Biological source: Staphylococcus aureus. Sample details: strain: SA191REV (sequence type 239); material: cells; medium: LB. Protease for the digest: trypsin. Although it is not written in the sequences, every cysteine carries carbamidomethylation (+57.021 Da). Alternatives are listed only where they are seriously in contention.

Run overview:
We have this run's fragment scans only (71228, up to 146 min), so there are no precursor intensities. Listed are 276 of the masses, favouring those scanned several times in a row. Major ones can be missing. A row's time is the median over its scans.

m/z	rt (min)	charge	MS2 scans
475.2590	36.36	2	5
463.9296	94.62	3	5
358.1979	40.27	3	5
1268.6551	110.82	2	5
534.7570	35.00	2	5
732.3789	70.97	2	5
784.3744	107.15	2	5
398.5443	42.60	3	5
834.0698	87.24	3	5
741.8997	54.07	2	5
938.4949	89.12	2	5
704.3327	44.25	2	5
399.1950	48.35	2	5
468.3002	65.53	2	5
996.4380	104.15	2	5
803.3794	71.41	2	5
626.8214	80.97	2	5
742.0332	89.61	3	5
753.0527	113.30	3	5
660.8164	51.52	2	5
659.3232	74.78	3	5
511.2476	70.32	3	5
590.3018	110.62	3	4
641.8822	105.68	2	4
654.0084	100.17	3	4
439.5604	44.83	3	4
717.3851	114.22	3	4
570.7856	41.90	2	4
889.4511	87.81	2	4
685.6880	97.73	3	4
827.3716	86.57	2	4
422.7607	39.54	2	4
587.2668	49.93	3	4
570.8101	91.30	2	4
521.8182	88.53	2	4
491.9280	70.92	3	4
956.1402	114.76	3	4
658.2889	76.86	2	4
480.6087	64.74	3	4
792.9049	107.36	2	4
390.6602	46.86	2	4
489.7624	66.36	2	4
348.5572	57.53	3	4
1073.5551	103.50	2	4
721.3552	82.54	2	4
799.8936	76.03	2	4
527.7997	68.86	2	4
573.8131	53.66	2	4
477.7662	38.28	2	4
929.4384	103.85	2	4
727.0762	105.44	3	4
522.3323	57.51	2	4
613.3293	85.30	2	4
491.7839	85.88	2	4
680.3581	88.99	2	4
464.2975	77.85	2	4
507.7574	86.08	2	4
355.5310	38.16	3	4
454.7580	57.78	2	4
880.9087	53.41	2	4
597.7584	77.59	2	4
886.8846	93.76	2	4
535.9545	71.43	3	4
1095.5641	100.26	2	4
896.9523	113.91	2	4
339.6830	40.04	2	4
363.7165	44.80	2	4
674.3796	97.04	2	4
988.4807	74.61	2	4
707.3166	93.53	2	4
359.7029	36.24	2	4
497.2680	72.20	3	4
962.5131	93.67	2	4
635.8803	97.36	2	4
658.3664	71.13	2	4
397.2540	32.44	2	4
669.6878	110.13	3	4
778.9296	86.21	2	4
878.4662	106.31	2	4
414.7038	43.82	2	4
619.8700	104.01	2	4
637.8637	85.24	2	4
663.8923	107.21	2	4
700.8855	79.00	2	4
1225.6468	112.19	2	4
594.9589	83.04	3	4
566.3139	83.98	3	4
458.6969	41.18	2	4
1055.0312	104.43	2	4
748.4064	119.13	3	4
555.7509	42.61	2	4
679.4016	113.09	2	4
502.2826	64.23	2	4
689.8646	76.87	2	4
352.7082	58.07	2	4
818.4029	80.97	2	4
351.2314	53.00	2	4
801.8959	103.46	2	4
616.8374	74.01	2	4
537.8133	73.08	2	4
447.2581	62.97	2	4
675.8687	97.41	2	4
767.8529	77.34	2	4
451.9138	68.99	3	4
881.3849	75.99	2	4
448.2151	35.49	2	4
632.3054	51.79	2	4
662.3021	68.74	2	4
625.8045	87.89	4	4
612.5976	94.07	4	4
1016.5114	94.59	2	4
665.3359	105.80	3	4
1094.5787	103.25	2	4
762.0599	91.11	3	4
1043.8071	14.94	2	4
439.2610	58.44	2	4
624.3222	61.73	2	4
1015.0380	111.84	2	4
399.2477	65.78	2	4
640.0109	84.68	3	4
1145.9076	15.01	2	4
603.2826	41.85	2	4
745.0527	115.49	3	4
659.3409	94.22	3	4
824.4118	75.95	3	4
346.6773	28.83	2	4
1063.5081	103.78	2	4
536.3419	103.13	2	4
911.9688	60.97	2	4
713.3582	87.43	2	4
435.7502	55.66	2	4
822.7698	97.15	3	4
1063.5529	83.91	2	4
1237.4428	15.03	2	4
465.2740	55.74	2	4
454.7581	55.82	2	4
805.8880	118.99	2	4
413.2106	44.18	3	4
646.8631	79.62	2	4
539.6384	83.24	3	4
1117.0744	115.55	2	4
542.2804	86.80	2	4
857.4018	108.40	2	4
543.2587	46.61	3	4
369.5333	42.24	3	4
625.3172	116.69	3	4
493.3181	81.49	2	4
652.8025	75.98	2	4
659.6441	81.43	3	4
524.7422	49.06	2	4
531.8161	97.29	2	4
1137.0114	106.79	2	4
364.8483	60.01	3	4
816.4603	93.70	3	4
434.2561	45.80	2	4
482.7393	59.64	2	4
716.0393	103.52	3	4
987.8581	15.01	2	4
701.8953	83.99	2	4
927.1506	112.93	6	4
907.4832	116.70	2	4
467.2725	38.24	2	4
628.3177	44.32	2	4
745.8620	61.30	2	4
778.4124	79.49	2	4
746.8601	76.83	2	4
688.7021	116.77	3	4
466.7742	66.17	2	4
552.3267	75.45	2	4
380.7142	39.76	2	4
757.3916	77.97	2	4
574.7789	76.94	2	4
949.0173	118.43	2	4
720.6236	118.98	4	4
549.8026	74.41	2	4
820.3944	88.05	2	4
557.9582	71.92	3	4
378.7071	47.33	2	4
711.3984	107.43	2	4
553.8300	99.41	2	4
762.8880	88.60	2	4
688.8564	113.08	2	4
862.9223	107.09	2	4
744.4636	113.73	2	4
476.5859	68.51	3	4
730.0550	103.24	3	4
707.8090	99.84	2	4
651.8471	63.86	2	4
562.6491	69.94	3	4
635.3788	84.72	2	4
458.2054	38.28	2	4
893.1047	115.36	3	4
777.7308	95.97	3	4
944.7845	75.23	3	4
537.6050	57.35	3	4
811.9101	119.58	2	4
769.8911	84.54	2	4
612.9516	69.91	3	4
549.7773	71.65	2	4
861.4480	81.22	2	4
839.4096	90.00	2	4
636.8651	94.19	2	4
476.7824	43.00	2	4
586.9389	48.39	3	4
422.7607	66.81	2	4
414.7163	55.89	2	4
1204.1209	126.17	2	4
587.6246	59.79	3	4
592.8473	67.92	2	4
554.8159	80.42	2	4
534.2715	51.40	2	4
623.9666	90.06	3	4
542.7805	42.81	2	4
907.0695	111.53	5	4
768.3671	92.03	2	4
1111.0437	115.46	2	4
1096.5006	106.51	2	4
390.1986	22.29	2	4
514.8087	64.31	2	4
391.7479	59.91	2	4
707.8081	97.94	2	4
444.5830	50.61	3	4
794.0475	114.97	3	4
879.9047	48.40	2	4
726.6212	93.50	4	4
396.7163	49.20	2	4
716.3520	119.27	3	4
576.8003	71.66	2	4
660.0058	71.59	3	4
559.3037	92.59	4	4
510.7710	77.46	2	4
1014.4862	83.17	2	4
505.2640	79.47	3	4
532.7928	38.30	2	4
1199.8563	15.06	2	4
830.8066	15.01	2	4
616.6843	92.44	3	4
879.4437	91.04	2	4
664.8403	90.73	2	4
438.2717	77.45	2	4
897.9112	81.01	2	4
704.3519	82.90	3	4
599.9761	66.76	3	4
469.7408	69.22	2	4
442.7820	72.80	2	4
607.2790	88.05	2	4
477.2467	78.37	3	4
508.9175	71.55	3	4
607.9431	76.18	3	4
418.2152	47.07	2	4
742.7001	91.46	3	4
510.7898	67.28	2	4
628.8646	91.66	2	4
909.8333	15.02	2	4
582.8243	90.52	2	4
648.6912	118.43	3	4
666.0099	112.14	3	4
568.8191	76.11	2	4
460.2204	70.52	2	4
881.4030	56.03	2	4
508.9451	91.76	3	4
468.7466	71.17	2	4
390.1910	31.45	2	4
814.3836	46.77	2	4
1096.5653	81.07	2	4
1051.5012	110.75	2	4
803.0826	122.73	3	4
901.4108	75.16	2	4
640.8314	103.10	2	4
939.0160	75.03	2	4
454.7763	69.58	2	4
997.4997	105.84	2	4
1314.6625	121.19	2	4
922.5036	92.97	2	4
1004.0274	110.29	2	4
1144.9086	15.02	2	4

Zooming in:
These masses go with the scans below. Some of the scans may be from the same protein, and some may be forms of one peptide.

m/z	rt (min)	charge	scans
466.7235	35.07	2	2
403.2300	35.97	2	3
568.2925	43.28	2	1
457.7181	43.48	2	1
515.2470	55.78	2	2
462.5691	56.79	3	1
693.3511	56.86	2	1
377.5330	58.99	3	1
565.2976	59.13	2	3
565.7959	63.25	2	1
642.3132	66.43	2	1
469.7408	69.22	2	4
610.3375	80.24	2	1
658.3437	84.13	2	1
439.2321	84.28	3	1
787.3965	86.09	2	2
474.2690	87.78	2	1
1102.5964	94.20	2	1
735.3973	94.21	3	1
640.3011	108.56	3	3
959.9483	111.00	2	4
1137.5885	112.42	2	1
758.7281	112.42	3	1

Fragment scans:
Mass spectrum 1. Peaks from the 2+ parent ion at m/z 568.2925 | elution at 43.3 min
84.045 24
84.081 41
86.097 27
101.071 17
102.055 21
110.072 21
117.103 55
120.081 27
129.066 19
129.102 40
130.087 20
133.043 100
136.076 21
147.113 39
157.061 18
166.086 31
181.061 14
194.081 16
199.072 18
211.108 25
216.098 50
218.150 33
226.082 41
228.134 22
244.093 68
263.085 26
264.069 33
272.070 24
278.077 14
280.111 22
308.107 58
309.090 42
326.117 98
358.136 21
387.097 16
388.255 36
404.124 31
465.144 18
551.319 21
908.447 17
Peptide call: VQNDQYGLAK [almost certain]
Source protein: Cell shape-determining protein MreC (D7URR5)
Peak assignments:
84.045: immonium Q-NH3
84.081: immonium K-NH3
86.097: immonium L/I
101.071: immonium Q
129.102: y_1-H2O
130.087: y_1-NH3
136.076: immonium Y
147.113: y_1
211.108: b_2-NH3
218.150: y_2
228.134: b_2
358.136: int. QND
388.255: y_4
551.319: y_5
908.447: y_8

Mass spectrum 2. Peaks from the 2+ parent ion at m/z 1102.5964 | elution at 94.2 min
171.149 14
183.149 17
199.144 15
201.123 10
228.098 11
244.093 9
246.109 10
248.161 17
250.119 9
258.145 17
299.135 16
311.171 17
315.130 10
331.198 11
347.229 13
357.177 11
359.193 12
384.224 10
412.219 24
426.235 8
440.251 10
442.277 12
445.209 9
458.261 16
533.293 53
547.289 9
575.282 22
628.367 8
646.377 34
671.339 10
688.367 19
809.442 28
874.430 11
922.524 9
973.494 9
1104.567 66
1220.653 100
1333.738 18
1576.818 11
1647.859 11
Peptide call: VVTSGLADQLPSNLYIGEVTK [almost certain]
Source protein: Cell shape-determining protein MreC (D7URR5)
Peak assignments:
171.149: a_2
199.144: b_2
201.123: int. VT
228.098: int. TSG-H2O
244.093: int. DQ
246.109: int. TSG
248.161: y_2
258.145: int. SGL
299.135: int. PSN
315.130: int. ADQ
347.229: y_3
357.177: int. DQL
359.193: int. TSGL
412.219: int. LPSN
426.235: b_5-H2O
458.261: y_4-H2O
533.293: y_5
575.282: int. PSNLY
628.367: b_7
646.377: y_6
688.367: int. PSNLYI
809.442: y_7
922.524: y_8
1220.653: y_11
1333.738: y_12
1576.818: y_14
1647.859: y_15

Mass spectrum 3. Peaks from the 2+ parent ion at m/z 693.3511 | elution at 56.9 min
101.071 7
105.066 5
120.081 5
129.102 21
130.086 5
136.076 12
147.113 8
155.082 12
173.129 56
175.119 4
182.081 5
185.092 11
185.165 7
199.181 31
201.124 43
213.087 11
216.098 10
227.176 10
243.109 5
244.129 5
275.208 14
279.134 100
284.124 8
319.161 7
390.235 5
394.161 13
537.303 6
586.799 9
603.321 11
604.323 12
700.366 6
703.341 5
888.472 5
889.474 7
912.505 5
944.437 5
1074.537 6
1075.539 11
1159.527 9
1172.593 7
Peptide call: ILSQEDYFDKK [almost certain]
Source protein: Transcriptional regulator SarA (sarA, P0C1U6)
Peak assignments:
101.071: immonium Q
120.081: immonium F
129.102: y_1-H2O
130.086: y_1-NH3
136.076: immonium Y
147.113: y_1
199.181: a_2
227.176: b_2
275.208: y_2
390.235: y_3
537.303: y_4
700.366: y_5
944.437: y_7
1159.527: y_9

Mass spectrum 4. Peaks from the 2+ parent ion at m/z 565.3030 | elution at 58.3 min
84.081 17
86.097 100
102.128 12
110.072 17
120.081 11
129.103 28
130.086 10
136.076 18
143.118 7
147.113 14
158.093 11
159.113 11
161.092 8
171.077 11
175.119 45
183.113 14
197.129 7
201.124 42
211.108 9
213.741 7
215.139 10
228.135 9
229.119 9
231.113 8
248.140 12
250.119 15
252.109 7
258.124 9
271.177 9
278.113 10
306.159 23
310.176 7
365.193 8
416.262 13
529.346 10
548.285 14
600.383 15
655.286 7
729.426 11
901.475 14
Peptide call: LNGDEALAVAR at M+1 [highly likely]
Peak assignments:
86.097: immonium L/I
158.093: y_1-NH3
175.119: y_1
211.108: b_2-NH3
228.135: b_2
416.262: y_4
529.346: y_5
600.383: y_6
729.426: y_7
901.475: y_9

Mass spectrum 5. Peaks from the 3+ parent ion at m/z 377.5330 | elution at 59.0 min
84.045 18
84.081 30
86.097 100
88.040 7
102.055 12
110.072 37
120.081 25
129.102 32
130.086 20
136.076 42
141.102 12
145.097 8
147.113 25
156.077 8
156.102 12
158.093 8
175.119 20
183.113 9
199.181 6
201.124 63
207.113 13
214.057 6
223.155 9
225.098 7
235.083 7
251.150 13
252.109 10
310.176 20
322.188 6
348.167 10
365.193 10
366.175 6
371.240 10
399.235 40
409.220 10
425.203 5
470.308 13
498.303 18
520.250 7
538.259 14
Peptide call: DIINHLN[+0.9840]YK [about even]
Source protein: Transcriptional regulator SarA (sarA, P0C1U6), if the peptide is right
Peak assignments:
84.081: immonium K-NH3
86.097: immonium L/I
88.040: a_1
110.072: immonium H
129.102: y_1-H2O
130.086: y_1-NH3
136.076: immonium Y
147.113: y_1
201.124: a_2
223.155: int. HL-CO
251.150: int. HL
252.109: int. NH
310.176: y_2
365.193: int. INH
366.175: int. HLN[+0.9840]
425.203: y_3

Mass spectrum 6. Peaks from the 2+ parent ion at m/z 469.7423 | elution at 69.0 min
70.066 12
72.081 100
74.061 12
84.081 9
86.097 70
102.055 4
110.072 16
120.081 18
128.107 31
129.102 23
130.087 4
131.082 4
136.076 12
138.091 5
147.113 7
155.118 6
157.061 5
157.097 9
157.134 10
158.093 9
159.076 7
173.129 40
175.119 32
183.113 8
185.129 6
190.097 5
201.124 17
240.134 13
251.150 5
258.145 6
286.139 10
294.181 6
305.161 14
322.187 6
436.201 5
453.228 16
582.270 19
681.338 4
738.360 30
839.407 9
Peptide call: unassigned

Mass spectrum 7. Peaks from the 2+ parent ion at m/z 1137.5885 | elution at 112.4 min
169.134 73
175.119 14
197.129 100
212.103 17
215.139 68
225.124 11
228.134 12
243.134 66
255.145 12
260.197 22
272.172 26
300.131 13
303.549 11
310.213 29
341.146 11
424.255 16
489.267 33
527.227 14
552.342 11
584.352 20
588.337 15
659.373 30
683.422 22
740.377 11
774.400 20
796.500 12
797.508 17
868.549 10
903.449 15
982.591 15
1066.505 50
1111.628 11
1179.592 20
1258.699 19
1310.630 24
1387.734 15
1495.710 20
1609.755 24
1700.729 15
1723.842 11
Peptide call: ELIPVINGQMIYEDAVNDLK [almost certain]
Source protein: tRNA dimethylallyltransferase (miaA, P65354)
Peak assignments:
169.134: int. PV-CO
197.129: int. PV
215.139: a_2
225.124: b_2-H2O
228.134: int. IN
243.134: b_2
260.197: y_2
300.131: int. NGQ
310.213: int. IPV
424.255: int. PVIN
489.267: y_4
552.342: b_5
588.337: y_5
659.373: y_6
774.400: y_7
903.449: y_8
1066.505: y_9
1179.592: y_10
1310.630: y_11
1495.710: y_13
1609.755: y_14

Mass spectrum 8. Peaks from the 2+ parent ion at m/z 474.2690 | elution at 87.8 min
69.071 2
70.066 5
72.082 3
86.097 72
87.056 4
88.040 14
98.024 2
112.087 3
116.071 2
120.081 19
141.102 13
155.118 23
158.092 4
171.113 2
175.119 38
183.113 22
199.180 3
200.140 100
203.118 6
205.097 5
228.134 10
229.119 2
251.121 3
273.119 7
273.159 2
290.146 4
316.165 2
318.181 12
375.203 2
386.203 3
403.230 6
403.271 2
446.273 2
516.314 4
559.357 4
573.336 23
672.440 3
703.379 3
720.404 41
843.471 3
Peptide call: NIFGLIDR [almost certain]
Source protein: Cell shape-determining protein MreC (D7URR5)
Peak assignments:
86.097: immonium L/I
87.056: a_1
88.040: immonium D
112.087: immonium R-NH3
120.081: immonium F
158.092: y_1-NH3
171.113: int. GL
175.119: y_1
200.140: a_2
205.097: int. FG
228.134: b_2
229.119: int. ID
273.119: y_2-NH3
290.146: y_2
318.181: int. IFG
375.203: b_3
386.203: y_3-NH3
403.230: y_3
516.314: y_4
573.336: y_5
703.379: y_6-NH3
720.404: y_6

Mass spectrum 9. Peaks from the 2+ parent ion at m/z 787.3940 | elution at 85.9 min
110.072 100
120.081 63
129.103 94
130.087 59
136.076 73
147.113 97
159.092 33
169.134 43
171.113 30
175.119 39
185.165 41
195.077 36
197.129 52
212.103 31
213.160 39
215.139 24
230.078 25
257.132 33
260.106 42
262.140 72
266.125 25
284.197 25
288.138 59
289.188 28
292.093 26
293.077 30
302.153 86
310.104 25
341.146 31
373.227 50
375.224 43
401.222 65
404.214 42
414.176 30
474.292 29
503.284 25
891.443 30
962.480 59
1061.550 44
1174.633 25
Peptide call: NPDQWMNTIVIDK [more likely than not]
Source protein: Cell shape-determining protein MreC (D7URR5), if the peptide is right
Peak assignments:
129.103: y_1-H2O
130.087: y_1-NH3
147.113: y_1
159.092: immonium W
195.077: b_2-NH3
212.103: b_2
262.140: y_2
310.104: b_3-NH3
341.146: int. PDQ
375.224: y_3
474.292: y_4

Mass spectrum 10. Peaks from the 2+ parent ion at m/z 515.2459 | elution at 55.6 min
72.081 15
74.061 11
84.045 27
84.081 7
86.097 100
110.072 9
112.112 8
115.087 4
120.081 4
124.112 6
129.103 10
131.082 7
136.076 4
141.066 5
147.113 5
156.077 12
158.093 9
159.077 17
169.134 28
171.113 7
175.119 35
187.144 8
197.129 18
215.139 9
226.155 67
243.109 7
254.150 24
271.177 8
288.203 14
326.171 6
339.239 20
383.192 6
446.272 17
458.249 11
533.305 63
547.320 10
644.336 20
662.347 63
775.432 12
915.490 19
Peptide call: TGADLTDLSH [about even]
Source protein: Cell shape-determining protein MreC (D7URR5), if the peptide is right
Peak assignments:
74.061: a_1
86.097: immonium L/I
110.072: immonium H
131.082: a_2
141.066: b_2-H2O
156.077: y_1
159.077: b_2
243.109: y_2

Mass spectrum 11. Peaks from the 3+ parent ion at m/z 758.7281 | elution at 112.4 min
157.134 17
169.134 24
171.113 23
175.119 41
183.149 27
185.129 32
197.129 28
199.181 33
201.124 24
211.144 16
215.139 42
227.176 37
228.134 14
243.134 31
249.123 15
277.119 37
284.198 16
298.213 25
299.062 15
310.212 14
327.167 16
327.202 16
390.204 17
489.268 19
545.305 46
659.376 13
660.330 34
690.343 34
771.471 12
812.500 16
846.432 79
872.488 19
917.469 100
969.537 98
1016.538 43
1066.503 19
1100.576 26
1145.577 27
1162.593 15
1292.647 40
Same neutral mass as scan 7, in a different charge state and at about the same time. Shared peaks include scan 7's b_2, y_4, y_6 and y_9.
Peptide call: ELIPVINGQMIYEDAVNDLK [about even]
Source protein: tRNA dimethylallyltransferase (miaA, P65354), if the peptide is right
Peak assignments:
215.139: a_2
243.134: b_2
489.268: y_4
659.376: y_6
1016.538: y_18++
1066.503: y_9
Looks chimeric with: LAIAPTQSISYVQNATSSVMPIVDQIER, 4+, precursor 758.65. Ions: y_1 175.119, b_2 185.129, b_3 298.213, y_4 545.305, y_5 660.330, y_7 872.488, y_8 969.537, y_9 1100.576

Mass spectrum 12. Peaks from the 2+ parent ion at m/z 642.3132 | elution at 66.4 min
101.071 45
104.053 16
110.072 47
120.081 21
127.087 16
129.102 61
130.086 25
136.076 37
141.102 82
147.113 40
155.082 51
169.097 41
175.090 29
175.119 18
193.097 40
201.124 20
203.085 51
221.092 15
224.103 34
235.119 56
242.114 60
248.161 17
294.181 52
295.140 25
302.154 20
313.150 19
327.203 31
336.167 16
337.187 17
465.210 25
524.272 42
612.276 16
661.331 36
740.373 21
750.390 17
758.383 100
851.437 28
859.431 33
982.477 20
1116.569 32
Peptide call: MAVMTSQGFVGR [highly likely]
Source protein: Cell shape-determining protein MreC (D7URR5)
Peak assignments:
101.071: immonium Q
104.053: immonium M
120.081: immonium F
175.090: a_2
175.119: y_1
203.085: b_2
302.154: b_3
750.390: y_7
851.437: y_8
982.477: y_9

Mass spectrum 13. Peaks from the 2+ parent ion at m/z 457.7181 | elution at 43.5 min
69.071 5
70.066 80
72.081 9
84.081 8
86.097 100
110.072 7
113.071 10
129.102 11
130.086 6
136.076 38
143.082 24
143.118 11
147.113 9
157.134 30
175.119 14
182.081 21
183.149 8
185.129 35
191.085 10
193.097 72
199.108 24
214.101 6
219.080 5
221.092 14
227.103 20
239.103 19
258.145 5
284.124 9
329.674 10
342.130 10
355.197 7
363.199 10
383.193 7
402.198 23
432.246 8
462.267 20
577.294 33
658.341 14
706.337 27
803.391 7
Peptide call: none found

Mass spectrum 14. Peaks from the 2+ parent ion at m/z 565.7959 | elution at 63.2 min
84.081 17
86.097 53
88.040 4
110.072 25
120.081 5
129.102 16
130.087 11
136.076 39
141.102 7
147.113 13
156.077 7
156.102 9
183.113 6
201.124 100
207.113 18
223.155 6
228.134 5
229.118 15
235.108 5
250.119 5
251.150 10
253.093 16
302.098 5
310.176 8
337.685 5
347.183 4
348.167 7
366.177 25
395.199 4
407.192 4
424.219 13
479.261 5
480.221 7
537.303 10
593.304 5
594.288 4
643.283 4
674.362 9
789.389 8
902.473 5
Peptide call: DIIN[+0.9840]HLNYK [almost certain]
Source protein: Transcriptional regulator SarA (sarA, P0C1U6)
Peak assignments:
84.081: immonium K-NH3
86.097: immonium L/I
88.040: a_1
110.072: immonium H
129.102: y_1-H2O
130.087: y_1-NH3
136.076: immonium Y
147.113: y_1
201.124: a_2
223.155: int. HL-CO
228.134: int. LN
229.118: b_2
251.150: int. HL
253.093: int. N[+0.9840]H
310.176: y_2
337.685: y_5++
366.177: int. IN[+0.9840]H
395.199: y_6++
407.192: y_3-NH3
424.219: y_3
479.261: int. IIN[+0.9840]H
480.221: int. N[+0.9840]HLN
537.303: y_4
594.288: b_5
674.362: y_5
789.389: y_6
902.473: y_7

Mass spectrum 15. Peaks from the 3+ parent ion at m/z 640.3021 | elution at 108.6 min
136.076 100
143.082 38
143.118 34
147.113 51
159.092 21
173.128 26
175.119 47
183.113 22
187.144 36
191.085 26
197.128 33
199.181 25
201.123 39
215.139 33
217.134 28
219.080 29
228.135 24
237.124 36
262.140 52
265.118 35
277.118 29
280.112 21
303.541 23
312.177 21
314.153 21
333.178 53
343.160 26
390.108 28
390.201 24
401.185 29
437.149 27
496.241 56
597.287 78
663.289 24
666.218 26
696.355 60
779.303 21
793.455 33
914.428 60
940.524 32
Peptide call: INDCFELLSMVTYADK [almost certain]
Source protein: Transcriptional regulator SarA (sarA, P0C1U6)
Peak assignments:
136.076: immonium Y
147.113: y_1
173.128: int. LS-CO
183.113: int. LS-H2O
191.085: int. SM-CO
201.123: int. LS
219.080: int. SM
228.135: b_2
237.124: int. TY-CO
262.140: y_2
265.118: int. TY
277.118: int. FE
333.178: y_3
343.160: b_3
390.108: int. NDC
390.201: int. FEL
437.149: int. CFE
496.241: y_4
597.287: y_5
696.355: y_6
779.303: b_6
914.428: y_8

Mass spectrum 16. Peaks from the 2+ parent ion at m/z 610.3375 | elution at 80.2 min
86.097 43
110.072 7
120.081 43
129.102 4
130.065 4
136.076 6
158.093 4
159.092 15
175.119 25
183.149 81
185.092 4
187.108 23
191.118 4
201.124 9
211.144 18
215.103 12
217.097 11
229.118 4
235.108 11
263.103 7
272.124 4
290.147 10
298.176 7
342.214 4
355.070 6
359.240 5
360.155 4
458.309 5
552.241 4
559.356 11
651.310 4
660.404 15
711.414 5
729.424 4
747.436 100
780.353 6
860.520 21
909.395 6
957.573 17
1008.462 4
Peptide call: FDPISTTVLAR [almost certain]
Source protein: Cell shape-determining protein MreC (D7URR5)
Peak assignments:
86.097: immonium L/I
120.081: immonium F
158.093: y_1-NH3
175.119: y_1
183.149: int. PI-CO
201.124: int. IS
211.144: int. PI
235.108: a_2
263.103: b_2
298.176: int. PIS
342.214: y_3-NH3
359.240: y_3
360.155: b_3
458.309: y_4
559.356: y_5
660.404: y_6
729.424: y_7-H2O
747.436: y_7
860.520: y_8
957.573: y_9

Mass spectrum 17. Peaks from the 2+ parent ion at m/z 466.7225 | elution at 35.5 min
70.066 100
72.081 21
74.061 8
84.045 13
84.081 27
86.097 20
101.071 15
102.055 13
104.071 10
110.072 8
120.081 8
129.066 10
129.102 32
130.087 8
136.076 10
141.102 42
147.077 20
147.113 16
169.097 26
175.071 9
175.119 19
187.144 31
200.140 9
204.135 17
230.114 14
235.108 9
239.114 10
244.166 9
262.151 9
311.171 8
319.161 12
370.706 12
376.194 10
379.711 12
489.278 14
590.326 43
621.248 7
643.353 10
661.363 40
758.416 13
Peptide call: TIPDDESR [highly likely]
Source protein: Cell shape-determining protein MreC (D7URR5)
Peak assignments:
70.066: immonium P
74.061: a_1
84.045: immonium E-H2O
86.097: immonium L/I
102.055: immonium E
175.119: y_1
187.144: a_2
262.151: y_2
621.248: y_5

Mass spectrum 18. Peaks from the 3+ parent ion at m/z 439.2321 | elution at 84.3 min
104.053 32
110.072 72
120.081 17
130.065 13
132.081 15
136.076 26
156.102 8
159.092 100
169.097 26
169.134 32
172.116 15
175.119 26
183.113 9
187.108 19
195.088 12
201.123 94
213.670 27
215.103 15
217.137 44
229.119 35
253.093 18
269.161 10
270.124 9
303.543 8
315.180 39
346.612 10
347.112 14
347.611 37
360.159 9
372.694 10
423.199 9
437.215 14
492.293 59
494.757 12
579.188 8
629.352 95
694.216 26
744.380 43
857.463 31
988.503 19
Peptide call: VDIMLDHGLFR [almost certain]
Source protein: tRNA dimethylallyltransferase (miaA, P65354)
Peak assignments:
104.053: immonium M
110.072: immonium H
120.081: immonium F
175.119: y_1
187.108: a_2
195.088: int. HG
201.123: int. DI-CO
215.103: b_2
229.119: int. DI
253.093: int. DH
315.180: y_5++
360.159: int. DIM
372.694: y_6++
423.199: int. LDHG
492.293: y_4
494.757: y_8++
629.352: y_5
744.380: y_6
857.463: y_7
988.503: y_8

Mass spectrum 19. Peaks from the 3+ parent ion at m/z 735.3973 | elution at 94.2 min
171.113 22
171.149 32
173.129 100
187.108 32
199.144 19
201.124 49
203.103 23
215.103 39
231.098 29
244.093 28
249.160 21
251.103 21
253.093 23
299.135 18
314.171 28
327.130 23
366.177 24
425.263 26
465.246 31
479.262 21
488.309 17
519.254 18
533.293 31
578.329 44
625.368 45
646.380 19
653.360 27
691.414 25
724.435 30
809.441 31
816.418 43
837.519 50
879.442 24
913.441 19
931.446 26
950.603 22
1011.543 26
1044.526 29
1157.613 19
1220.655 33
Same neutral mass as scan 2, in a different charge state and at about the same time. Shared peaks include that scan's b_2, y_5, y_6, y_7 and y_11.
Peptide call: VVTSGLADQLPSNLYIGEVTK [highly likely]
Source protein: Cell shape-determining protein MreC (D7URR5)
Peak assignments:
171.149: a_2
199.144: b_2
533.293: y_5
646.380: y_6
809.441: y_7
1220.655: y_11
Looks chimeric with: SLGNFILVHDIIK, 2+, precursor 734.93. Ions: b_2 201.124, y_4 488.309, b_5 519.254, y_5 625.368, y_6 724.435, y_7 837.519, y_8 950.603

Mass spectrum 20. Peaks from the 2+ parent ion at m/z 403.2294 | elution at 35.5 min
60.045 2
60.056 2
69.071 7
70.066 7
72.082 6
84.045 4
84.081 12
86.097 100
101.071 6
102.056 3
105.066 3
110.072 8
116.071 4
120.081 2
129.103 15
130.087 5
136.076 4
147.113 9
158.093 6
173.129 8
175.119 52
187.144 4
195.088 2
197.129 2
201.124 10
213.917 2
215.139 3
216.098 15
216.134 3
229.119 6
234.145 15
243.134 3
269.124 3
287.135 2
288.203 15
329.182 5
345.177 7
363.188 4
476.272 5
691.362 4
Peptide call: ISQLESK at M+1 [almost certain]
Source protein: Cell shape-determining protein MreC (D7URR5)
Peak assignments:
60.045: immonium S
84.045: immonium E-H2O
84.081: immonium K-NH3
86.097: immonium L/I
101.071: immonium Q
102.056: immonium E
129.103: y_1-H2O
130.087: y_1-NH3
147.113: y_1
173.129: a_2
201.124: b_2
215.139: int. LE-CO
216.098: int. SQ
216.134: y_2-H2O
234.145: y_2
243.134: int. LE
329.182: b_3
345.177: y_3-H2O
363.188: y_3
476.272: y_4
691.362: y_6

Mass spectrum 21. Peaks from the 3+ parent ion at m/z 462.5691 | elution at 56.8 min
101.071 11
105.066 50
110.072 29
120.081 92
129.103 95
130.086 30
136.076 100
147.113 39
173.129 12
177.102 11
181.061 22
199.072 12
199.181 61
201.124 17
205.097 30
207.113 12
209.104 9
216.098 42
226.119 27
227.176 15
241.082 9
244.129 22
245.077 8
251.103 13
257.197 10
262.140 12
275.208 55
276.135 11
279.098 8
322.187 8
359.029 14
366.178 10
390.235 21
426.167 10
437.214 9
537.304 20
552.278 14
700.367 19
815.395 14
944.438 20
The same neutral mass as scan 3, at another charge and at about the same time. The peaks in common include that scan's b_2, y_1, y_2, y_3, y_4, y_5 and y_7.
Peptide call: ILSQEDYFDKK [almost certain]
Source protein: Transcriptional regulator SarA (sarA, P0C1U6)
Peak assignments:
101.071: immonium Q
120.081: immonium F
129.103: y_1-H2O
130.086: y_1-NH3
136.076: immonium Y
147.113: y_1
173.129: int. LS-CO
199.181: a_2
201.124: int. LS
216.098: int. SQ
227.176: b_2
244.129: int. DK
245.077: int. ED
251.103: int. DY-CO
257.197: y_2-H2O
275.208: y_2
279.098: int. DY
390.235: y_3
426.167: int. DYF
537.304: y_4
700.367: y_5
815.395: y_6
944.438: y_7

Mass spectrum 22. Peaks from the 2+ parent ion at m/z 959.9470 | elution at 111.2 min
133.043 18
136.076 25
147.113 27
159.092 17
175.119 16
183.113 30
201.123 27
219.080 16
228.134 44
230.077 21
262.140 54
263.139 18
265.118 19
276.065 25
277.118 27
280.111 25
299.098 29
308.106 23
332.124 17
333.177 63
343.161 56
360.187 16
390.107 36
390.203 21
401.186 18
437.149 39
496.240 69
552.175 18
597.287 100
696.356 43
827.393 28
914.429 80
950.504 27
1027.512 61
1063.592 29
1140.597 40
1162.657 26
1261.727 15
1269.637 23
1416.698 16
The same neutral mass as scan 15, at another charge, but 3 min later. Shared peaks include that scan's b_3, y_1, y_2, y_3, y_4, y_5, y_6 and y_8.
Peptide call: INDCFELLSMVTYADK [almost certain]
Source protein: Transcriptional regulator SarA (sarA, P0C1U6)
Peak assignments:
133.043: immonium C(cam)
136.076: immonium Y
147.113: y_1
183.113: int. LS-H2O
201.123: int. LS
219.080: int. SM
228.134: b_2
230.077: int. ND
262.140: y_2
265.118: int. TY
276.065: int. DC
277.118: int. FE
280.111: int. CF-CO
308.106: int. CF
333.177: y_3
343.161: b_3
390.107: int. NDC
390.203: int. FEL
437.149: int. CFE
496.240: y_4
552.175: int. DCFE
597.287: y_5
696.356: y_6
827.393: y_7
914.429: y_8
1027.512: y_9
1140.597: y_10
1269.637: y_11
1416.698: y_12

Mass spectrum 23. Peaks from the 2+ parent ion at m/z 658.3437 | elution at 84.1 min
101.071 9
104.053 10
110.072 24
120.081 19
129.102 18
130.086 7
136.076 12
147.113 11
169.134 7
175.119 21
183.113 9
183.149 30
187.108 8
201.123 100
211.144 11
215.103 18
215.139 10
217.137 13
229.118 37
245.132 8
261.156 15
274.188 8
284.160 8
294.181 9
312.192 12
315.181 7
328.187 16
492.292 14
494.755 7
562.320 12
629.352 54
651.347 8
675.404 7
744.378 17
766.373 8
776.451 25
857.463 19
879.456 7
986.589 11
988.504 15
The same neutral mass as scan 18, in a different charge state and at about the same time. Recurring here: scan 18's y_1, y_4, y_5, y_5++, y_6, y_7, y_8 and y_8++.
Peptide call: VDIMLDHGLFR [almost certain]
Source protein: tRNA dimethylallyltransferase (miaA, P65354)
Peak assignments:
104.053: immonium M
110.072: immonium H
120.081: immonium F
175.119: y_1
187.108: a_2
215.103: b_2
315.181: y_5++
328.187: b_3
492.292: y_4
494.755: y_8++
629.352: y_5
744.378: y_6
857.463: y_7
988.504: y_8
Looks chimeric with: DITPITLSTINK, 2+, precursor 658.38. Ions: y_1 147.113, b_2 229.118, y_2 261.156, y_5 562.320, y_6 675.404, y_7 776.451, y_9 986.589

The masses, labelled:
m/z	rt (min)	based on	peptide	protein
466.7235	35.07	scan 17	TIPDDESR	Cell shape-determining protein MreC (D7URR5)
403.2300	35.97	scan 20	ISQLESK at M+1	Cell shape-determining protein MreC (D7URR5)
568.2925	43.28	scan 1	VQNDQYGLAK	Cell shape-determining protein MreC (D7URR5)
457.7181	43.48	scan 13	unknown	-
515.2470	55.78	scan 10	TGADLTDLSH (only a guess)	Cell shape-determining protein MreC (D7URR5), if the peptide is right
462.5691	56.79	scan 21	ILSQEDYFDKK	sarA
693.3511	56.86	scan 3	ILSQEDYFDKK	sarA
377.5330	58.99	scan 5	DIINHLN[+0.9840]YK (only a guess)	sarA, if the peptide is right
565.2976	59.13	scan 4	LNGDEALAVAR at M+1	-
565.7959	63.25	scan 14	DIIN[+0.9840]HLNYK	sarA
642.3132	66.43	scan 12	MAVMTSQGFVGR	Cell shape-determining protein MreC (D7URR5)
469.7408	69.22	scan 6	unknown	-
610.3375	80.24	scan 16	FDPISTTVLAR	Cell shape-determining protein MreC (D7URR5)
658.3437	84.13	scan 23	VDIMLDHGLFR	miaA
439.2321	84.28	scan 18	VDIMLDHGLFR	miaA
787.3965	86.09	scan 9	NPDQWMNTIVIDK (uncertain)	Cell shape-determining protein MreC (D7URR5), if the peptide is right
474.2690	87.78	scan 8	NIFGLIDR	Cell shape-determining protein MreC (D7URR5)
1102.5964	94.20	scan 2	VVTSGLADQLPSNLYIGEVTK	Cell shape-determining protein MreC (D7URR5)
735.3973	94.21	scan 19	VVTSGLADQLPSNLYIGEVTK	Cell shape-determining protein MreC (D7URR5)
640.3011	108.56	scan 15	INDCFELLSMVTYADK	sarA
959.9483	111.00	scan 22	INDCFELLSMVTYADK	sarA
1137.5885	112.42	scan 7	ELIPVINGQMIYEDAVNDLK	miaA
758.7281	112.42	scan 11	ELIPVINGQMIYEDAVNDLK (uncertain)	miaA, if the peptide is right

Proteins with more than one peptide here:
- Scans 1, 2, 8, 12, 16, 17, 19 and 20: 7 peptides of Cell shape-determining protein MreC (D7URR5). These scans cover residues 81-87, 110-120, 143-154, 187-194, 219-249 and 274-281 of its 283 residues. Scans 9 and 10 may belong here too.
- Scans 3, 14, 15, 21 and 22: 3 peptides of Transcriptional regulator SarA (sarA, P0C1U6). These scans cover residues 6-21, 55-63 and 73-83 of its 124 residues. Scan 5 may belong here too.
- Scans 7, 18 and 23: 2 peptides of tRNA dimethylallyltransferase (miaA, P65354). These scans cover residues 217-227 and 250-269 of its 311 residues. Scan 11 may belong here too.